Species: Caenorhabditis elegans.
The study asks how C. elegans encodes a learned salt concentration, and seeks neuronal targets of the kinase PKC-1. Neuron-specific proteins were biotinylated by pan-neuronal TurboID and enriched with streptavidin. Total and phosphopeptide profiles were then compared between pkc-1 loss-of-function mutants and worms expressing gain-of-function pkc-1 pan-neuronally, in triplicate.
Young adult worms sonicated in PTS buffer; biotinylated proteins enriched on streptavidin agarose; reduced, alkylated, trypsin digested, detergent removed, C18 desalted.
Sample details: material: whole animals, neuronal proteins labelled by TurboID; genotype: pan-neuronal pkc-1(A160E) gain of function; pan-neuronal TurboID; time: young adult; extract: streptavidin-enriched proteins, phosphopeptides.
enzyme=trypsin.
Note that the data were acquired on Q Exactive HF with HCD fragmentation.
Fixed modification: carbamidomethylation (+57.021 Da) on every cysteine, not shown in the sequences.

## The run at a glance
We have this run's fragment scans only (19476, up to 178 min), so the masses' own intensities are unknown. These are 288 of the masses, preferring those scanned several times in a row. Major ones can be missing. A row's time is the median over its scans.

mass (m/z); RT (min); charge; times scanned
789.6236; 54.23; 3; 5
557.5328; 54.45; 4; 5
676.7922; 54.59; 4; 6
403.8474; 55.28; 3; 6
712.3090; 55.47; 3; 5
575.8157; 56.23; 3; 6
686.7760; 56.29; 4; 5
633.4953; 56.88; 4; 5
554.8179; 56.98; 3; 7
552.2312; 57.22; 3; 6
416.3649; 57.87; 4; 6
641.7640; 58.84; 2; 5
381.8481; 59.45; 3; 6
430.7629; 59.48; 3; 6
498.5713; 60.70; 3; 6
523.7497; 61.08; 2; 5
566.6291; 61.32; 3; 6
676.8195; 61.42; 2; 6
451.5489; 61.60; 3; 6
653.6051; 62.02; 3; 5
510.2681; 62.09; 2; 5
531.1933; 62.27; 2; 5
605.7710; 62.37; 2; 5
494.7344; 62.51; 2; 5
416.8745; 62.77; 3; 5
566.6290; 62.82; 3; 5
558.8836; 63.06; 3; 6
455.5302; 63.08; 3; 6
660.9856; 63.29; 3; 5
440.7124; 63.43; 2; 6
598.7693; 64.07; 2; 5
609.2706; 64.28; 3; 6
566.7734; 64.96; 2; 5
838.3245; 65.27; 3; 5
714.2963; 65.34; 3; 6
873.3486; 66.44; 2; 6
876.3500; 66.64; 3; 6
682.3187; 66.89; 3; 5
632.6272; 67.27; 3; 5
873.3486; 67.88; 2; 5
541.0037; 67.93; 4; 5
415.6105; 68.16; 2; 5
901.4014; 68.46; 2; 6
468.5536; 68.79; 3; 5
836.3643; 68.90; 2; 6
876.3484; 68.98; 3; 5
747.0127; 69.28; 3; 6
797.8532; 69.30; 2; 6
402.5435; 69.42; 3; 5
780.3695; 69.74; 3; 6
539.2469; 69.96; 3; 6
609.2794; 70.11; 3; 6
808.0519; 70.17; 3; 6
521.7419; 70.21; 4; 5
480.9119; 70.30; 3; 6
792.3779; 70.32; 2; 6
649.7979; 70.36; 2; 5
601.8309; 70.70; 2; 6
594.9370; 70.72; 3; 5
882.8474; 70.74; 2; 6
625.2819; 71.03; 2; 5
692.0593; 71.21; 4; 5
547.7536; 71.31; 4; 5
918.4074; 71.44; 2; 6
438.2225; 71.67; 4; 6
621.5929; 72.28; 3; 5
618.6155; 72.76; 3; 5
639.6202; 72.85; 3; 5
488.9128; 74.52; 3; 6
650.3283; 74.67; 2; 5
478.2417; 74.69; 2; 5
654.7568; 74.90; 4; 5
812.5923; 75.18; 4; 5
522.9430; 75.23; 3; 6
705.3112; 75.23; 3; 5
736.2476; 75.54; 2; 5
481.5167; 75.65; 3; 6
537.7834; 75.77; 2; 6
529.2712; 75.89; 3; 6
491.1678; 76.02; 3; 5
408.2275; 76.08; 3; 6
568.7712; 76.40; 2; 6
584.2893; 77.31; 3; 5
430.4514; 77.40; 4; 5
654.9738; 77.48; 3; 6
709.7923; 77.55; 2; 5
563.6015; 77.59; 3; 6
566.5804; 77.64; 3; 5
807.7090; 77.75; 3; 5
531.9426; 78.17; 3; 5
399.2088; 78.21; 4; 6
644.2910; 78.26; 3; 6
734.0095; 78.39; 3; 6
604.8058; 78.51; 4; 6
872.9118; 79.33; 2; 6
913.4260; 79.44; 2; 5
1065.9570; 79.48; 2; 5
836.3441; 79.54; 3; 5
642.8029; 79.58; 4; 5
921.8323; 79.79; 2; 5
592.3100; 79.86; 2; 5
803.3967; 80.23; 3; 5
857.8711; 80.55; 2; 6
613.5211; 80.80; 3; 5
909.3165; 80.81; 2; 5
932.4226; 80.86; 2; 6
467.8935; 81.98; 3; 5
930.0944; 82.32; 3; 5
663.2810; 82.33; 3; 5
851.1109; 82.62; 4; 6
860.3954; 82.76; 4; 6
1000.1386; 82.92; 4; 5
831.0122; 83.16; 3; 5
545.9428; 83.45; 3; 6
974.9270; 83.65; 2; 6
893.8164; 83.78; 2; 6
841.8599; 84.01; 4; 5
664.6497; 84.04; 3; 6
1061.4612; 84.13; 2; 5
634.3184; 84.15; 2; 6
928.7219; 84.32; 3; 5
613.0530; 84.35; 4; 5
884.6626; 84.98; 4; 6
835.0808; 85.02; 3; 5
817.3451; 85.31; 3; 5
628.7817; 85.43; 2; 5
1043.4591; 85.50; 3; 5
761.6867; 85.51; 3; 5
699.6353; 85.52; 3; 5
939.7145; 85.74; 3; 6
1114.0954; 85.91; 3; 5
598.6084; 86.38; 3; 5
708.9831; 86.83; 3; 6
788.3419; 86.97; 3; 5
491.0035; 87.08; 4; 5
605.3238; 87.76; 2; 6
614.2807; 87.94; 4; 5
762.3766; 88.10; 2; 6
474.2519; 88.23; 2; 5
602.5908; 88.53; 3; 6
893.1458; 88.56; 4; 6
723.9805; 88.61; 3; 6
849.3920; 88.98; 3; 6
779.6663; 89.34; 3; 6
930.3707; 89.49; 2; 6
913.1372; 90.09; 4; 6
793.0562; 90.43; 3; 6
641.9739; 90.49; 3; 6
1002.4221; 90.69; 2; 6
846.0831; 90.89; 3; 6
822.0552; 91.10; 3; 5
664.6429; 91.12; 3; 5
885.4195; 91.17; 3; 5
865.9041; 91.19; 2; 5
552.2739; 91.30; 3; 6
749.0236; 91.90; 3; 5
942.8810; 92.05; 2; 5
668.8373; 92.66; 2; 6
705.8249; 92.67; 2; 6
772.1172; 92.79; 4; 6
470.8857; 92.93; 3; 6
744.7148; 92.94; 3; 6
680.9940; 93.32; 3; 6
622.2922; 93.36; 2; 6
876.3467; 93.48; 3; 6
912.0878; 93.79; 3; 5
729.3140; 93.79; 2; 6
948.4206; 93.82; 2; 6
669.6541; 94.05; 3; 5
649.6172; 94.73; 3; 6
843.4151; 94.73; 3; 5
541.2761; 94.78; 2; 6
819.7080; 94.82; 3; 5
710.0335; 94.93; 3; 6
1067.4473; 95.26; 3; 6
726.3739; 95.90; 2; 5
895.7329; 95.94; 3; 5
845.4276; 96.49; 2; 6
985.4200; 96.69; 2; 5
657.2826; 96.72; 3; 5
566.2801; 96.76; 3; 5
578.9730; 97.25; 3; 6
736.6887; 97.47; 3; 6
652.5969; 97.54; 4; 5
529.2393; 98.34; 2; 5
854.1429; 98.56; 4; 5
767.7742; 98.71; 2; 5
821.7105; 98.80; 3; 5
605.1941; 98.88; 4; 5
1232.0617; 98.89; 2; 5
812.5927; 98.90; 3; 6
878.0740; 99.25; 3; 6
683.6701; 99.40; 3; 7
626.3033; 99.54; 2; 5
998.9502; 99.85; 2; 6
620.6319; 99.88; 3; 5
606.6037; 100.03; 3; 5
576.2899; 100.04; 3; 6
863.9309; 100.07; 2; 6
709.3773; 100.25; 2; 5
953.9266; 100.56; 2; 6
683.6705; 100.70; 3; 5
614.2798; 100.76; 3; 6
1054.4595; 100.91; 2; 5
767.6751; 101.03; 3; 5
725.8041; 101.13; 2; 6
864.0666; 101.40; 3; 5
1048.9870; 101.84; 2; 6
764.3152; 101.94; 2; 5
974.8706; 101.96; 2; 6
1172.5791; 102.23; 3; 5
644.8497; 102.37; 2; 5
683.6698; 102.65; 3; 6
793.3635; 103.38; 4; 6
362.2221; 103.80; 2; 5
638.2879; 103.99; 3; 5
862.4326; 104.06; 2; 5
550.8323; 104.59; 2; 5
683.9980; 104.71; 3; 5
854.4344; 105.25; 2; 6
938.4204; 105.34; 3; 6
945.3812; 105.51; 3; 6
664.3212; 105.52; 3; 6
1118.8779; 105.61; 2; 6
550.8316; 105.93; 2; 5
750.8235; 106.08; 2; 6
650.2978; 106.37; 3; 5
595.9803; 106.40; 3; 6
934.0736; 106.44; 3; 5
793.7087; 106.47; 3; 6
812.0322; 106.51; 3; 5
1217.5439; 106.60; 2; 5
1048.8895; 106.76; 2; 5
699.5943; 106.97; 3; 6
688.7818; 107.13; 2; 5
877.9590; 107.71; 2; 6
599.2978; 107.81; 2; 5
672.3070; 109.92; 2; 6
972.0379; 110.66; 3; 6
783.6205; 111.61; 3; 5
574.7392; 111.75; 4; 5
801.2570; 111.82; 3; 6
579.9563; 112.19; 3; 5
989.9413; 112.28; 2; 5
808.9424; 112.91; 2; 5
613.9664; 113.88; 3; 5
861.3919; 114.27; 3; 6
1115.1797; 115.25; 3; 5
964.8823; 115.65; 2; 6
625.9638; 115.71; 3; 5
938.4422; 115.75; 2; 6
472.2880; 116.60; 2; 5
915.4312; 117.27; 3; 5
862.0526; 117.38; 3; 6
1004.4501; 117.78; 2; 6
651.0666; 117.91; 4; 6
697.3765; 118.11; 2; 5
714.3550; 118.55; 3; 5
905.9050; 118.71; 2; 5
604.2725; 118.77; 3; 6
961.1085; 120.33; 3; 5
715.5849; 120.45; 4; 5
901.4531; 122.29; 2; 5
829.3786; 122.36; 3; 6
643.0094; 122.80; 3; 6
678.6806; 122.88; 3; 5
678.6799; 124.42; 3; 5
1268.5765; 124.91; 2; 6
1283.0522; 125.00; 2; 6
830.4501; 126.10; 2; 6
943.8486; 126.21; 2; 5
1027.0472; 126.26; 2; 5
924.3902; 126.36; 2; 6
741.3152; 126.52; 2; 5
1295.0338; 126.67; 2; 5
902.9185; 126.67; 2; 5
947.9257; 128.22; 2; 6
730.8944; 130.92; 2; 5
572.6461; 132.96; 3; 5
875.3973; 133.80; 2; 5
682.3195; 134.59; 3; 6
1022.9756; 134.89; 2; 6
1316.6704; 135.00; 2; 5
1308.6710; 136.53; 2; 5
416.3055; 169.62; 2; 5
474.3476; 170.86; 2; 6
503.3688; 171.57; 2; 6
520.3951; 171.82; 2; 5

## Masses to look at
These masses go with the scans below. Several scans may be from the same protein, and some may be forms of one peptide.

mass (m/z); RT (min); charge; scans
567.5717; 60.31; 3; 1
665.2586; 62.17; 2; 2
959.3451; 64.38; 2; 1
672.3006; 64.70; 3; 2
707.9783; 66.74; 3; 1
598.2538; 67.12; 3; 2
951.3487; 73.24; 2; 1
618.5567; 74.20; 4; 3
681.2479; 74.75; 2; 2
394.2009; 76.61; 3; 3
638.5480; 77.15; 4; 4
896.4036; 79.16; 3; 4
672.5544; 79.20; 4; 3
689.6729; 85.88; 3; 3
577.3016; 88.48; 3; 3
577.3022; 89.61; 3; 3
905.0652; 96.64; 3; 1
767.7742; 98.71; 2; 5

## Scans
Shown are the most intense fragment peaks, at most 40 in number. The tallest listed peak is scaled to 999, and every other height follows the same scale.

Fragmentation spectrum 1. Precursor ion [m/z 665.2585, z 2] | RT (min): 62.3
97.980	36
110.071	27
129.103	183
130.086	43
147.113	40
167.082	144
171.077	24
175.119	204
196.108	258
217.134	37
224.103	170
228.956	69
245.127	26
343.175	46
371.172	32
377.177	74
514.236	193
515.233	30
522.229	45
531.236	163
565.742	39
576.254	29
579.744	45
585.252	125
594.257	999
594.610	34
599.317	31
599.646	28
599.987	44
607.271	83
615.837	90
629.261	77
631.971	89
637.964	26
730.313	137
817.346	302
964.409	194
Assigned peaks:
175.119	y1 +R
377.177	y3 +SD
514.236	y4 +H
629.261	y5 +D
730.313	y6 +T
817.346	y7 +S
964.409	y8 +F
531.236	y9²⁺ +P
522.229	y9-H2O²⁺
565.742	y10-H3PO4²⁺
171.077	b2-H3PO4
110.071	immonium H
Proposed sequence: TS(+79.97)PFSTDHSDR
ID confidence: 95%
Lower-ranked matches: nothing close
From: Nuclear receptor domain-containing protein (CELE_T05B9.1, Q22215)

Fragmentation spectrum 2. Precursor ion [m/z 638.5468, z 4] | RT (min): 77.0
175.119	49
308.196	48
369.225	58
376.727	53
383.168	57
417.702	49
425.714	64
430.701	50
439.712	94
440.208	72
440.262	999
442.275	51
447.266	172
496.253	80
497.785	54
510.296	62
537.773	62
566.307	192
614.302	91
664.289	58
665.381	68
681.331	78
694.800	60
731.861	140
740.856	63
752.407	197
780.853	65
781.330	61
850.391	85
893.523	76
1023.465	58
Assigned peaks:
175.119	y1 +R
440.262	y4 +PPA
850.391	y8
694.800	y13²⁺
780.853	y15²⁺ +TA
664.289	b5
383.168	b6²⁺ +T
439.712	b7²⁺ +L
496.253	b8²⁺ +I
665.381	y7-H3PO4
752.407	y8-H3PO4
731.861	y15-H3PO4²⁺
566.307	b5-H3PO4
430.701	b7-H2O²⁺
893.523	b8-H3PO4
447.266	b8-H3PO4²⁺
497.785	b9-H3PO4²⁺
537.773	b9-H2O²⁺
681.331	b12-NH3²⁺
Proposed sequence: KDS(+79.97)RPTLITANTADHSVGS(+79.97)PPAR
ID confidence: 55%
Lower-ranked matches: KDSRPT(+79.97)LITANTADHSVGS(+79.97)PPAR (confidence 35%)
From: LIM domain protein (lim-9, G5EDJ5)

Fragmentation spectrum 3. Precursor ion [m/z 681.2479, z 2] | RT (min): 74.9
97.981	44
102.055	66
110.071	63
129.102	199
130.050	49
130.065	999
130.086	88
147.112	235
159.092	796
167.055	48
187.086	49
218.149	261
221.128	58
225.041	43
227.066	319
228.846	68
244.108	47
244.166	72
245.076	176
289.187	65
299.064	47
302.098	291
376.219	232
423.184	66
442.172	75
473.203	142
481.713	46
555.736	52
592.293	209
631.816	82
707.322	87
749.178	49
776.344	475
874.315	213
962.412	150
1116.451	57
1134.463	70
Assigned peaks:
147.112	y1 +K
218.149	y2 +A
289.187	y3 +A
376.219	y4 +S
592.293	y6 +SE
707.322	y7 +D
874.315	y8 +S(+79.97)
130.050	b1 +(+42.01)-S
245.076	b2 +D
302.098	b3 +G
129.102	y1-H2O
130.086	y1-NH3
776.344	y8-H3PO4
962.412	y9-H3PO4
481.713	y9-H3PO4²⁺
1134.463	y11-H3PO4
227.066	b2-H2O
102.055	a1
244.108	internal GW
159.092	immonium W
Proposed sequence: (+42.01)-SDGWS(+79.97)DSESAAK
ID confidence: 99%
Lower-ranked matches: nothing close
From: ATP-dependent RNA helicase glh-1 (glh-1, P34689)

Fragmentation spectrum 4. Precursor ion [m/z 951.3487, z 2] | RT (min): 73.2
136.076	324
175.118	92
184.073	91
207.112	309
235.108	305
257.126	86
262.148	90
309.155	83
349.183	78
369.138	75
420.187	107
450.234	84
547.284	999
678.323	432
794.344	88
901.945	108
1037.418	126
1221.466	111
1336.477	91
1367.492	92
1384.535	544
Assigned peaks:
175.118	y1 +R
262.148	y2 +S
349.183	y3 +S
450.234	y4 +T
547.284	y5 +P
678.323	y6 +M
1037.418	y9 +DED
235.108	b2 +YA
420.187	b4 +GQ
1221.466	y11-H3PO4
1384.535	y12-H3PO4
207.112	a2
257.126	internal AGQ
136.076	immonium Y
Proposed sequence: YAGQYS(+79.97)DDEDMPTSSR
ID confidence: 99%
Lower-ranked matches: nothing close
From: RNA polymerase-associated protein LEO1 (leo-1, Q17431)

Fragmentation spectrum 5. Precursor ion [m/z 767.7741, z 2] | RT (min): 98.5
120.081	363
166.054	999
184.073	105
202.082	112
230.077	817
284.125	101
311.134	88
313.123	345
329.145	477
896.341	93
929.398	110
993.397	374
Assigned peaks:
166.054	y1 +M(+15.99)
313.123	y2 +F
230.077	b2 +ND
329.145	b3 +V
896.341	y8-H3PO4
993.397	y9-H3PO4
311.134	b3-H2O
202.082	a2
120.081	immonium F
Proposed sequence: NDVDPGNLS(+79.97)DDFM(+15.99)
ID confidence: 99%
Lower-ranked matches: nothing close
From: Coiled-coil domain-containing protein 25 (CELE_Y54G11A.2, Q9XW03)

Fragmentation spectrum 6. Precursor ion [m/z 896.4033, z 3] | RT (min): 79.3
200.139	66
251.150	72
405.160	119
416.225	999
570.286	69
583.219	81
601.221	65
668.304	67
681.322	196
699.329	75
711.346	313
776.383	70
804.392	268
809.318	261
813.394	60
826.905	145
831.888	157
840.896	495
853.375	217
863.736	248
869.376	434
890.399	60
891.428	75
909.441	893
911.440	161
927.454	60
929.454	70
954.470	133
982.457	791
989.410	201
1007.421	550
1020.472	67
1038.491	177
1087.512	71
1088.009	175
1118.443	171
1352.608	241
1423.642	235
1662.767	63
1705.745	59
Assigned peaks:
416.225	y4
583.219	y5 +S(+79.97)
809.318	y7 +PE
405.160	y7²⁺
1007.421	y9 +PT
668.304	y12²⁺ +AKE
1705.745	y16
853.375	y16²⁺
869.376	b10
982.457	b11 +I
1352.608	b15
1423.642	b16 +A
840.896	b18²⁺ +KE
711.346	y7-H3PO4
909.441	y9-H3PO4
989.410	y9-H2O
1038.491	y10-H3PO4
1118.443	y10-H2O
804.392	y16-H3PO4²⁺
929.454	y18-H3PO4²⁺
601.221	b8-H2O
1662.767	b18-H2O
831.888	b18-H2O²⁺
1087.512	b23-H3PO4²⁺
954.470	a11
890.399	parent-H2O³⁺
200.139	internal AK
251.150	internal IH
570.286	internal PSADAK
1088.009	b23-H3PO4²⁺+i
Proposed sequence: SSGGGDGTIHIPSADAKEPTPES(+79.97)PGSR
ID confidence: 90%
Lower-ranked matches: nothing close
From: Rootletin-like coiled-coil domain-containing protein (lfi-1, A0A5E4LWV7)

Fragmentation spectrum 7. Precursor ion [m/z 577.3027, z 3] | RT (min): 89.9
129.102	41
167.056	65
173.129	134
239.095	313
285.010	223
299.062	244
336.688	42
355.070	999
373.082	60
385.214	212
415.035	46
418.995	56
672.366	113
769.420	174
Assigned peaks:
672.366	y6
336.688	y6²⁺
769.420	y7 +P
385.214	y7²⁺
173.129	a2
Proposed sequence: SLS(+79.97)PGKTPLPPSEALR
ID confidence: 45%
Lower-ranked matches: S(+79.97)LSPGKTPLPPSEALR (confidence 10%)
From: Rootletin-like coiled-coil domain-containing protein (lfi-1, A0A5E4LWV7), if the peptide is right

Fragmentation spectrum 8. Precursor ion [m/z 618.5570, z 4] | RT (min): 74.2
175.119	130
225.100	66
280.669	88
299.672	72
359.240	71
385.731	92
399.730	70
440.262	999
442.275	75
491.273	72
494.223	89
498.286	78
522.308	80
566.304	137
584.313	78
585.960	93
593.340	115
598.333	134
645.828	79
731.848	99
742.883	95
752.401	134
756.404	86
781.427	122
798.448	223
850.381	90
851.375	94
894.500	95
Assigned peaks:
175.119	y1 +R
440.262	y4 +PPA
850.381	y8
494.223	y9²⁺ +H
584.313	b5
798.448	b7 +TL
399.730	b7²⁺
742.883	b14²⁺
752.401	y8-H3PO4
731.848	y15-H3PO4²⁺
566.304	b5-H2O
781.427	b7-NH3
894.500	b8-NH3
225.100	internal HS
Proposed sequence: KDSRPTLITANTADHSVGS(+79.97)PPAR
ID confidence: 80%
Lower-ranked matches: KDSRPTLITANTADHS(+79.97)VGSPPAR (confidence 10%)
From: LIM domain protein (lim-9, G5EDJ5)

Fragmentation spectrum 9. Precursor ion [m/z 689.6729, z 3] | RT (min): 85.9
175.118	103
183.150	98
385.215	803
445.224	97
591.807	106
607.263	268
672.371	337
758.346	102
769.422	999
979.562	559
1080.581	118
Assigned peaks:
175.118	y1 +R
672.371	y6
769.422	y7 +P
385.215	y7²⁺
979.562	y9 +PL
607.263	b5-H3PO4
445.224	b8-H3PO4²⁺
Proposed sequence: TRS(+79.97)LS(+79.97)PGKTPLPPSEALR
ID confidence: 40%
Lower-ranked matches: T(+79.97)RSLS(+79.97)PGKTPLPPSEALR (confidence 35%); T(+79.97)RS(+79.97)LSPGKTPLPPSEALR (confidence 5%)
From: Rootletin-like coiled-coil domain-containing protein (lfi-1, A0A5E4LWV7), if the peptide is right

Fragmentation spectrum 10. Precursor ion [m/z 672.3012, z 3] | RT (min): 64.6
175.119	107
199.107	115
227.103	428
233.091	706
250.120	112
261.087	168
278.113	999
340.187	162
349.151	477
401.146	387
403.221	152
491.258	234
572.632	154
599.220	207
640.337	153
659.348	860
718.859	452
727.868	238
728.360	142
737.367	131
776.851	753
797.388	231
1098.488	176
Assigned peaks:
175.119	y1 +R
491.258	y4 +STQ
659.348	y6 +PA
1098.488	y10
776.851	y14²⁺
278.113	b2 +YN
349.151	b3 +A
728.360	y7-H3PO4
727.868	y14-H3PO4²⁺
261.087	b2-NH3
250.120	a2
199.107	internal PE-CO
227.103	internal PE
340.187	internal PEI
Proposed sequence: YNANPEIDGKSS(+79.97)PASTQR
ID confidence: 80%
Lower-ranked matches: YNANPEIDGKS(+79.97)SPASTQR (confidence 5%)
From: Nuclear pore complex protein Nup98-Nup96 (npp-10, G5EEH9)

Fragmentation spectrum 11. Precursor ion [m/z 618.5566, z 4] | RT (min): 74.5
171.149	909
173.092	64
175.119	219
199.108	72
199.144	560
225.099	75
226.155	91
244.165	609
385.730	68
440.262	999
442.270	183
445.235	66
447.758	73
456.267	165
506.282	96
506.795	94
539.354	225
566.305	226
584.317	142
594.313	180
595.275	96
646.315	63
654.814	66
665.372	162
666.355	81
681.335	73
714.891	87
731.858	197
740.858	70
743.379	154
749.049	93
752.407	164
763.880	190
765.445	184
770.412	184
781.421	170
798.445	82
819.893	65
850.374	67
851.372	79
Assigned peaks:
175.119	y1 +R
440.262	y4 +PPA
850.374	y8
743.379	y21³⁺
584.317	b5
798.445	b7 +TL
456.267	b8²⁺ +I
506.795	b9²⁺ +T
665.372	y7-H3PO4
752.407	y8-H3PO4
445.235	y9-H3PO4²⁺
681.335	y14-H3PO4²⁺
731.858	y15-H3PO4²⁺
566.305	b5-H2O
781.421	b7-NH3
447.758	b8-NH3²⁺
173.092	internal TA
199.108	internal PT
225.099	internal HS
Proposed sequence: KDSRPTLITANTADHSVGS(+79.97)PPAR
ID confidence: 80%
Lower-ranked matches: KDSRPTLITANTADHS(+79.97)VGSPPAR (confidence 10%)
From: LIM domain protein (lim-9, G5EDJ5)

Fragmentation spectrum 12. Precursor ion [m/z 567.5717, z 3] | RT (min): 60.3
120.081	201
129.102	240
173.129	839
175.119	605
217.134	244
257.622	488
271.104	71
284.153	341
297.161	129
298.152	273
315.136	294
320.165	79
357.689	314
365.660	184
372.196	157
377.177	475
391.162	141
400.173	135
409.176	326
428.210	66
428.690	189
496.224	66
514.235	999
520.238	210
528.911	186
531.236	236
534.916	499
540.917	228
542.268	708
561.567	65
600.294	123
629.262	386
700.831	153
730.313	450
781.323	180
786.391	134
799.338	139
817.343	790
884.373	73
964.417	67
Against scan 1, this peptide measures about 371.19 Da heavier. Recurring here: scan 1's y1, y3, y4, y5, y6, y7, y8 and y9²⁺.
Assigned peaks:
175.119	y1 +R
377.177	y3 +SD
514.235	y4 +H
257.622	y4²⁺
629.262	y5 +D
315.136	y5²⁺
730.313	y6 +T
365.660	y6²⁺
817.343	y7 +S
409.176	y7²⁺
964.417	y8 +F
531.236	y9²⁺ +P
372.196	b3 +SQR
884.373	b7
496.224	y4-H2O
799.338	y7-H2O
400.173	y7-H2O²⁺
542.268	b5-H3PO4
320.165	b6-H3PO4²⁺
786.391	b7-H3PO4
534.916	parent-H3PO4³⁺
561.567	parent-H2O³⁺
120.081	immonium F
Proposed sequence: SQRTS(+79.97)PFSTDHSDR
ID confidence: 75%
Lower-ranked matches: SQRT(+79.97)SPFSTDHSDR (confidence 15%); S(+79.97)QRTSPFSTDHSDR (confidence 5%)
From: Nuclear receptor domain-containing protein (CELE_T05B9.1, Q22215)

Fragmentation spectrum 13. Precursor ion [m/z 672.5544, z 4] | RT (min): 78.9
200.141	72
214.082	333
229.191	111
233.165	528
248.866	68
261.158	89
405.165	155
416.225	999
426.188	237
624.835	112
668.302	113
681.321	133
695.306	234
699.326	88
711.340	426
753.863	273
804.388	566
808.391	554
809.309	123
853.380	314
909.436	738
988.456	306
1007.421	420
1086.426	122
The same neutral mass as scan 6, at another charge and at about the same time. Shared peaks include that scan's y4, y7, y7²⁺, y9, y12²⁺ and y16²⁺.
Assigned peaks:
416.225	y4
809.309	y7 +PES(+79.97)
405.165	y7²⁺
1007.421	y9 +PT
668.302	y12²⁺ +AKE
853.380	y16²⁺
988.456	b21²⁺
711.340	y7-H3PO4
909.436	y9-H3PO4
804.388	y16-H3PO4²⁺
214.082	b3-H2O
426.188	b10-H2O²⁺
200.141	internal AK
Proposed sequence: SSGGGDGTIHIPSADAKEPTPES(+79.97)PGSR
ID confidence: 60%
Lower-ranked matches: nothing close
From: Rootletin-like coiled-coil domain-containing protein (lfi-1, A0A5E4LWV7), if the peptide is right

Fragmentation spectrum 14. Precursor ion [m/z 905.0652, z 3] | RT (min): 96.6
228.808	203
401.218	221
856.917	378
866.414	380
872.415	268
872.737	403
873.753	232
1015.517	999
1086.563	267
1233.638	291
Assigned peaks:
401.218	y3 +PER
1015.517	y9
1086.563	y10 +A
1233.638	y11 +F
872.415	parent-H3PO4³⁺
Proposed sequence: RGS(+79.97)NECTANATHTFAPVAFAEPER
ID confidence: 25%
Lower-ranked matches: RGSNECTANAT(+79.97)HTFAPVAFAEPER (confidence 15%); RGSNECT(+79.97)ANATHTFAPVAFAEPER (confidence 15%); RGSNECTANATHT(+79.97)FAPVAFAEPER (confidence 5%)
From: Zinc transporter ZIP3 (zipt-2.4, G4SKK4), if the peptide is right

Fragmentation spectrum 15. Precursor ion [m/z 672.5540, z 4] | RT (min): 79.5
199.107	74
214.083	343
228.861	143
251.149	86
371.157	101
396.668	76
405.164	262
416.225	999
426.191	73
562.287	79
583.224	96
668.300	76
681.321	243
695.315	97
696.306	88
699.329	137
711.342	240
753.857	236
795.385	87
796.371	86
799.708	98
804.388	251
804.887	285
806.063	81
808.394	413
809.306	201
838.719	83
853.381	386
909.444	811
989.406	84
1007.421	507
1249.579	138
The same neutral mass as scan 6, in a different charge state and at about the same time. The peaks in common include that scan's y4, y5, y7²⁺, y9, y12²⁺ and y16²⁺.
Assigned peaks:
416.225	y4
583.224	y5 +S(+79.97)
405.164	y7²⁺ +PE
1007.421	y9 +PT
668.300	y12²⁺ +AKE
853.381	y16²⁺
711.342	y7-H3PO4
909.444	y9-H3PO4
989.406	y9-H2O
804.388	y16-H3PO4²⁺
214.083	b3-H2O
199.107	internal PT
251.149	internal IH
371.157	internal PSAD
804.887	y16-H3PO4²⁺+i
Proposed sequence: SSGGGDGTIHIPSADAKEPTPES(+79.97)PGSR
ID confidence: 60%
Lower-ranked matches: nothing close
From: Rootletin-like coiled-coil domain-containing protein (lfi-1, A0A5E4LWV7), if the peptide is right

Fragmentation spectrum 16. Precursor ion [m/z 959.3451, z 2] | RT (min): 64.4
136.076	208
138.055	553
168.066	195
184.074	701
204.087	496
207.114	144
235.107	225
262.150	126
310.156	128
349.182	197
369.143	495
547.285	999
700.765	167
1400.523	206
Compared with scan 4, this peptide measures about 15.99 Da heavier. Shared peaks include that scan's b2, y2, y3 and y5.
Assigned peaks:
262.150	y2 +SR
349.182	y3 +S
547.285	y5 +PT
235.107	b2 +YA
1400.523	y12-H3PO4
700.765	y12-H3PO4²⁺
207.114	a2
136.076	immonium Y
Proposed sequence: YAGQYS(+79.97)DDEDM(+15.99)PTSSR
ID confidence: 90%
Lower-ranked matches: nothing close
From: RNA polymerase-associated protein LEO1 (leo-1, Q17431)

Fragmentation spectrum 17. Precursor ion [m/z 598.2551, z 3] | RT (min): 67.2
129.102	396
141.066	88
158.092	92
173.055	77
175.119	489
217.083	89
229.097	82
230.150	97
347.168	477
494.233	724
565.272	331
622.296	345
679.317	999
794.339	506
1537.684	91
Assigned peaks:
175.119	y1 +R
347.168	y3 +GD
494.233	y4 +F
565.272	y5 +A
622.296	y6 +G
679.317	y7 +G
794.339	y8 +D
158.092	y1-NH3
173.055	internal DG
217.083	internal TD
Proposed sequence: ISRDS(+79.97)TTGTDGGAFGDR
ID confidence: 25%
Lower-ranked matches: IS(+79.97)RDSTTGTDGGAFGDR (confidence 25%); ISRDSTT(+79.97)GTDGGAFGDR (confidence 15%); ISRDST(+79.97)TGTDGGAFGDR (confidence 15%)
From: Rootletin-like coiled-coil domain-containing protein (lfi-1, A0A5E4LWV7)

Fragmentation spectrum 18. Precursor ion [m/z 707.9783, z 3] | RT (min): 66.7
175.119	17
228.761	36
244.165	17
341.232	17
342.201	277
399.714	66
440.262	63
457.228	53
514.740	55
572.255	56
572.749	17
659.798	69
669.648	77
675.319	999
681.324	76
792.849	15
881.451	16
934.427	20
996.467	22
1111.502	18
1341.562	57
Assigned peaks:
175.119	y1 +R
440.262	y4 +PAP
342.201	y6²⁺ +SR
399.714	y7²⁺ +D
457.228	y8²⁺ +D
514.740	y9²⁺ +D
572.255	y10²⁺ +D
341.232	b3 +RAI
934.427	y17-H3PO4²⁺
881.451	b8-H3PO4
996.467	b9-H3PO4
1111.502	b10-H3PO4
1341.562	b12-H3PO4
792.849	b14-H3PO4²⁺
675.319	parent-H3PO4³⁺
Proposed sequence: RAILNES(+79.97)DDDDDSRPAPR
ID confidence: 99%
Lower-ranked matches: nothing close
From: RNA polymerase-associated protein LEO1 (leo-1, Q17431)

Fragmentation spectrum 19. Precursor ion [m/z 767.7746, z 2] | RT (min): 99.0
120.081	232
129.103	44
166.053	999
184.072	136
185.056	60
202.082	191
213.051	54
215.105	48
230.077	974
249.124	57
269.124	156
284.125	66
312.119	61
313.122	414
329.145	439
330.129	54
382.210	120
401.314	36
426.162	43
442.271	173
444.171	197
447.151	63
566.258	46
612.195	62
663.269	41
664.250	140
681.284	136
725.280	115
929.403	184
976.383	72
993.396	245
Same precursor as scan 5. The peaks in common include scan 5's b2, b3, y1 and y2.
Assigned peaks:
166.053	y1 +M(+15.99)
313.122	y2 +F
230.077	b2 +ND
329.145	b3 +V
444.171	b4 +D
249.124	y2-CH4SO
612.195	y5-H3PO4
725.280	y6-H3PO4
993.396	y9-H3PO4
213.051	b2-NH3
312.119	b3-NH3
426.162	b4-H2O
202.082	a2
215.105	internal DV
269.124	internal PGN
330.129	internal DVD
382.210	internal PGNL
120.081	immonium F
Proposed sequence: NDVDPGNLS(+79.97)DDFM(+15.99)
ID confidence: 99%
Lower-ranked matches: nothing close
From: Coiled-coil domain-containing protein 25 (CELE_Y54G11A.2, Q9XW03)

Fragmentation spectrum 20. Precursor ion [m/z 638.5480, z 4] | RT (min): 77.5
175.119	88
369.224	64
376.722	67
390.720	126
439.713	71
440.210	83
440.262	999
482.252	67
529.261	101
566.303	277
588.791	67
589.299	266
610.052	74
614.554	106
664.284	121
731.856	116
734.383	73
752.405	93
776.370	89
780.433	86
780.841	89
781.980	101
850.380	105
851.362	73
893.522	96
Assigned peaks:
175.119	y1 +R
440.262	y4 +PPA
850.380	y8
780.841	y15²⁺
664.284	b5
439.713	b7²⁺ +TL
752.405	y8-H3PO4
588.791	y12-H3PO4²⁺
731.856	y15-H3PO4²⁺
566.303	b5-H3PO4
780.433	b7-H3PO4
390.720	b7-H3PO4²⁺
893.522	b8-H3PO4
Proposed sequence: KDS(+79.97)RPTLITANTADHSVGS(+79.97)PPAR
ID confidence: 55%
Lower-ranked matches: KDSRPT(+79.97)LITANTADHSVGS(+79.97)PPAR (confidence 30%)
From: LIM domain protein (lim-9, G5EDJ5)

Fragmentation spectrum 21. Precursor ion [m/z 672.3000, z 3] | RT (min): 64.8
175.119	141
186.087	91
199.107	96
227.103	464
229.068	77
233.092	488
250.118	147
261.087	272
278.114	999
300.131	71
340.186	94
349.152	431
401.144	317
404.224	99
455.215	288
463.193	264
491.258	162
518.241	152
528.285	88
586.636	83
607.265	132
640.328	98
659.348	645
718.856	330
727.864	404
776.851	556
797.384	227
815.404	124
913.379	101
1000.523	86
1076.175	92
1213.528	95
Assigned peaks:
175.119	y1 +R
404.224	y3 +TQ
491.258	y4 +S
659.348	y6 +PA
913.379	y8 +SS(+79.97)
1213.528	y11 +DGK
607.265	y11²⁺
776.851	y14²⁺ +PEI
278.114	b2 +YN
349.152	b3 +A
463.193	b4 +N
815.404	y8-H3PO4
1000.523	y10-H3PO4
727.864	y14-H3PO4²⁺
261.087	b2-NH3
250.118	a2
186.087	internal NA
199.107	internal PE-CO
227.103	internal PE
300.131	internal NAN
340.186	internal PEI
455.215	internal PEID
640.328	internal PEIDGK
Proposed sequence: YNANPEIDGKSS(+79.97)PASTQR
ID confidence: 80%
Lower-ranked matches: YNANPEIDGKS(+79.97)SPASTQR (confidence 15%)
From: Nuclear pore complex protein Nup98-Nup96 (npp-10, G5EEH9)

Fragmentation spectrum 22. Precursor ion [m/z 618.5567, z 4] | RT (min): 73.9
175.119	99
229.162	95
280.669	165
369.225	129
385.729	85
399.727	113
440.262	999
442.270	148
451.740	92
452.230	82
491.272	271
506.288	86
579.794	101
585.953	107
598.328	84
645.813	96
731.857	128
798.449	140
Assigned peaks:
175.119	y1 +R
440.262	y4 +PPA
798.449	b7
399.727	b7²⁺
645.813	y13-H3PO4²⁺
731.857	y15-H3PO4²⁺
Proposed sequence: KDSRPTLITANTADHSVGS(+79.97)PPAR
ID confidence: 50%
Lower-ranked matches: KDSRPTLITANTADHS(+79.97)VGSPPAR (confidence 5%)
From: LIM domain protein (lim-9, G5EDJ5), if the peptide is right

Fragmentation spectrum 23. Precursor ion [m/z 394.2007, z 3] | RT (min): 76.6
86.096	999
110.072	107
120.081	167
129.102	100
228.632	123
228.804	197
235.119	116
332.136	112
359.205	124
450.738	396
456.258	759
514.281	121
Assigned peaks:
359.205	y3 +PSR
456.258	y4 +P
228.632	y4²⁺
514.281	b5-H3PO4
235.119	internal PH
86.096	immonium L/I
110.072	immonium H
Proposed sequence: LPS(+79.97)PHLPPSR
ID confidence: 90%
Lower-ranked matches: nothing close
From: Zinc phosphodiesterase ELAC protein 2 homolog (hoe-1, O44476)

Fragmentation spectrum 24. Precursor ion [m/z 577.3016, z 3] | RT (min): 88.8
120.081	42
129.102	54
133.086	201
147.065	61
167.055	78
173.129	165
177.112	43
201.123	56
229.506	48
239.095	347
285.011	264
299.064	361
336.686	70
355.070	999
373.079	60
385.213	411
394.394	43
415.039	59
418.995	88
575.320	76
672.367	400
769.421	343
Assigned peaks:
575.320	y5
672.367	y6 +P
336.686	y6²⁺
769.421	y7 +P
385.213	y7²⁺
201.123	b2 +SL
173.129	a2
Proposed sequence: SLS(+79.97)PGKTPLPPSEALR
ID confidence: 85%
Lower-ranked matches: nothing close
From: Rootletin-like coiled-coil domain-containing protein (lfi-1, A0A5E4LWV7)

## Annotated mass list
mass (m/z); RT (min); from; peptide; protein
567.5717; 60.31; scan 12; SQRTS(+79.97)PFSTDHSDR (site uncertain); Nuclear receptor domain-containing protein (Q22215)
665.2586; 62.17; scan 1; TS(+79.97)PFSTDHSDR; Nuclear receptor domain-containing protein (Q22215)
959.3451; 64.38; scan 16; YAGQYS(+79.97)DDEDM(+15.99)PTSSR; leo-1
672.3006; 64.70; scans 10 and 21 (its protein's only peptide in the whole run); YNANPEIDGKSS(+79.97)PASTQR (site uncertain); npp-10 (rests on one peptide)
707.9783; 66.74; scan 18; RAILNES(+79.97)DDDDDSRPAPR; leo-1
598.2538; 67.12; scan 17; ISRDS(+79.97)TTGTDGGAFGDR (site uncertain); lfi-1
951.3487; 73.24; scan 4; YAGQYS(+79.97)DDEDMPTSSR; leo-1
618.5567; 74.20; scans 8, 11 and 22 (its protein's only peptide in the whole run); KDSRPTLITANTADHSVGS(+79.97)PPAR (site uncertain); lim-9 (rests on one peptide)
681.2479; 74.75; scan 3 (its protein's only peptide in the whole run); (+42.01)-SDGWS(+79.97)DSESAAK; glh-1 (rests on one peptide)
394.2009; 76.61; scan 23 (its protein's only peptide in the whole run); LPS(+79.97)PHLPPSR; hoe-1 (rests on one peptide)
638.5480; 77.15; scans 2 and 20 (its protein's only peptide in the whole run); KDS(+79.97)RPTLITANTADHSVGS(+79.97)PPAR (site uncertain); lim-9 (rests on one peptide)
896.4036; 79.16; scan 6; SSGGGDGTIHIPSADAKEPTPES(+79.97)PGSR; lfi-1
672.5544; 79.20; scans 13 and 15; SSGGGDGTIHIPSADAKEPTPES(+79.97)PGSR (uncertain); lfi-1, if the peptide is right
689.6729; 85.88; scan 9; TRS(+79.97)LS(+79.97)PGKTPLPPSEALR (only a guess); lfi-1, if the peptide is right
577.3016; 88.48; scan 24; SLS(+79.97)PGKTPLPPSEALR; lfi-1
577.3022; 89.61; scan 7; SLS(+79.97)PGKTPLPPSEALR (only a guess); lfi-1, if the peptide is right
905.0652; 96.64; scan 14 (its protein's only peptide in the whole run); RGS(+79.97)NECTANATHTFAPVAFAEPER (only a guess); zipt-2.4, if the peptide is right (rests on one peptide)
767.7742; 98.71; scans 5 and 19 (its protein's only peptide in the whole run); NDVDPGNLS(+79.97)DDFM(+15.99); Coiled-coil domain-containing protein 25 (Q9XW03) (rests on one peptide)

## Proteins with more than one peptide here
- Scans 1 and 12: 2 peptides of Nuclear receptor domain-containing protein (CELE_T05B9.1, Q22215). These scans cover residues 232-245 of its 262 residues.
- Scans 4, 16 and 18: 2 peptides of RNA polymerase-associated protein LEO1 (leo-1, Q17431). These scans cover residues 41-58 and 359-374 of its 430 residues.
- Scans 6, 17 and 24: 3 peptides of Rootletin-like coiled-coil domain-containing protein (lfi-1, A0A5E4LWV7). These scans cover residues 117-143, 593-608 and 1052-1068 of its 2401 residues. Scans 7, 9, 13 and 15 may belong here too.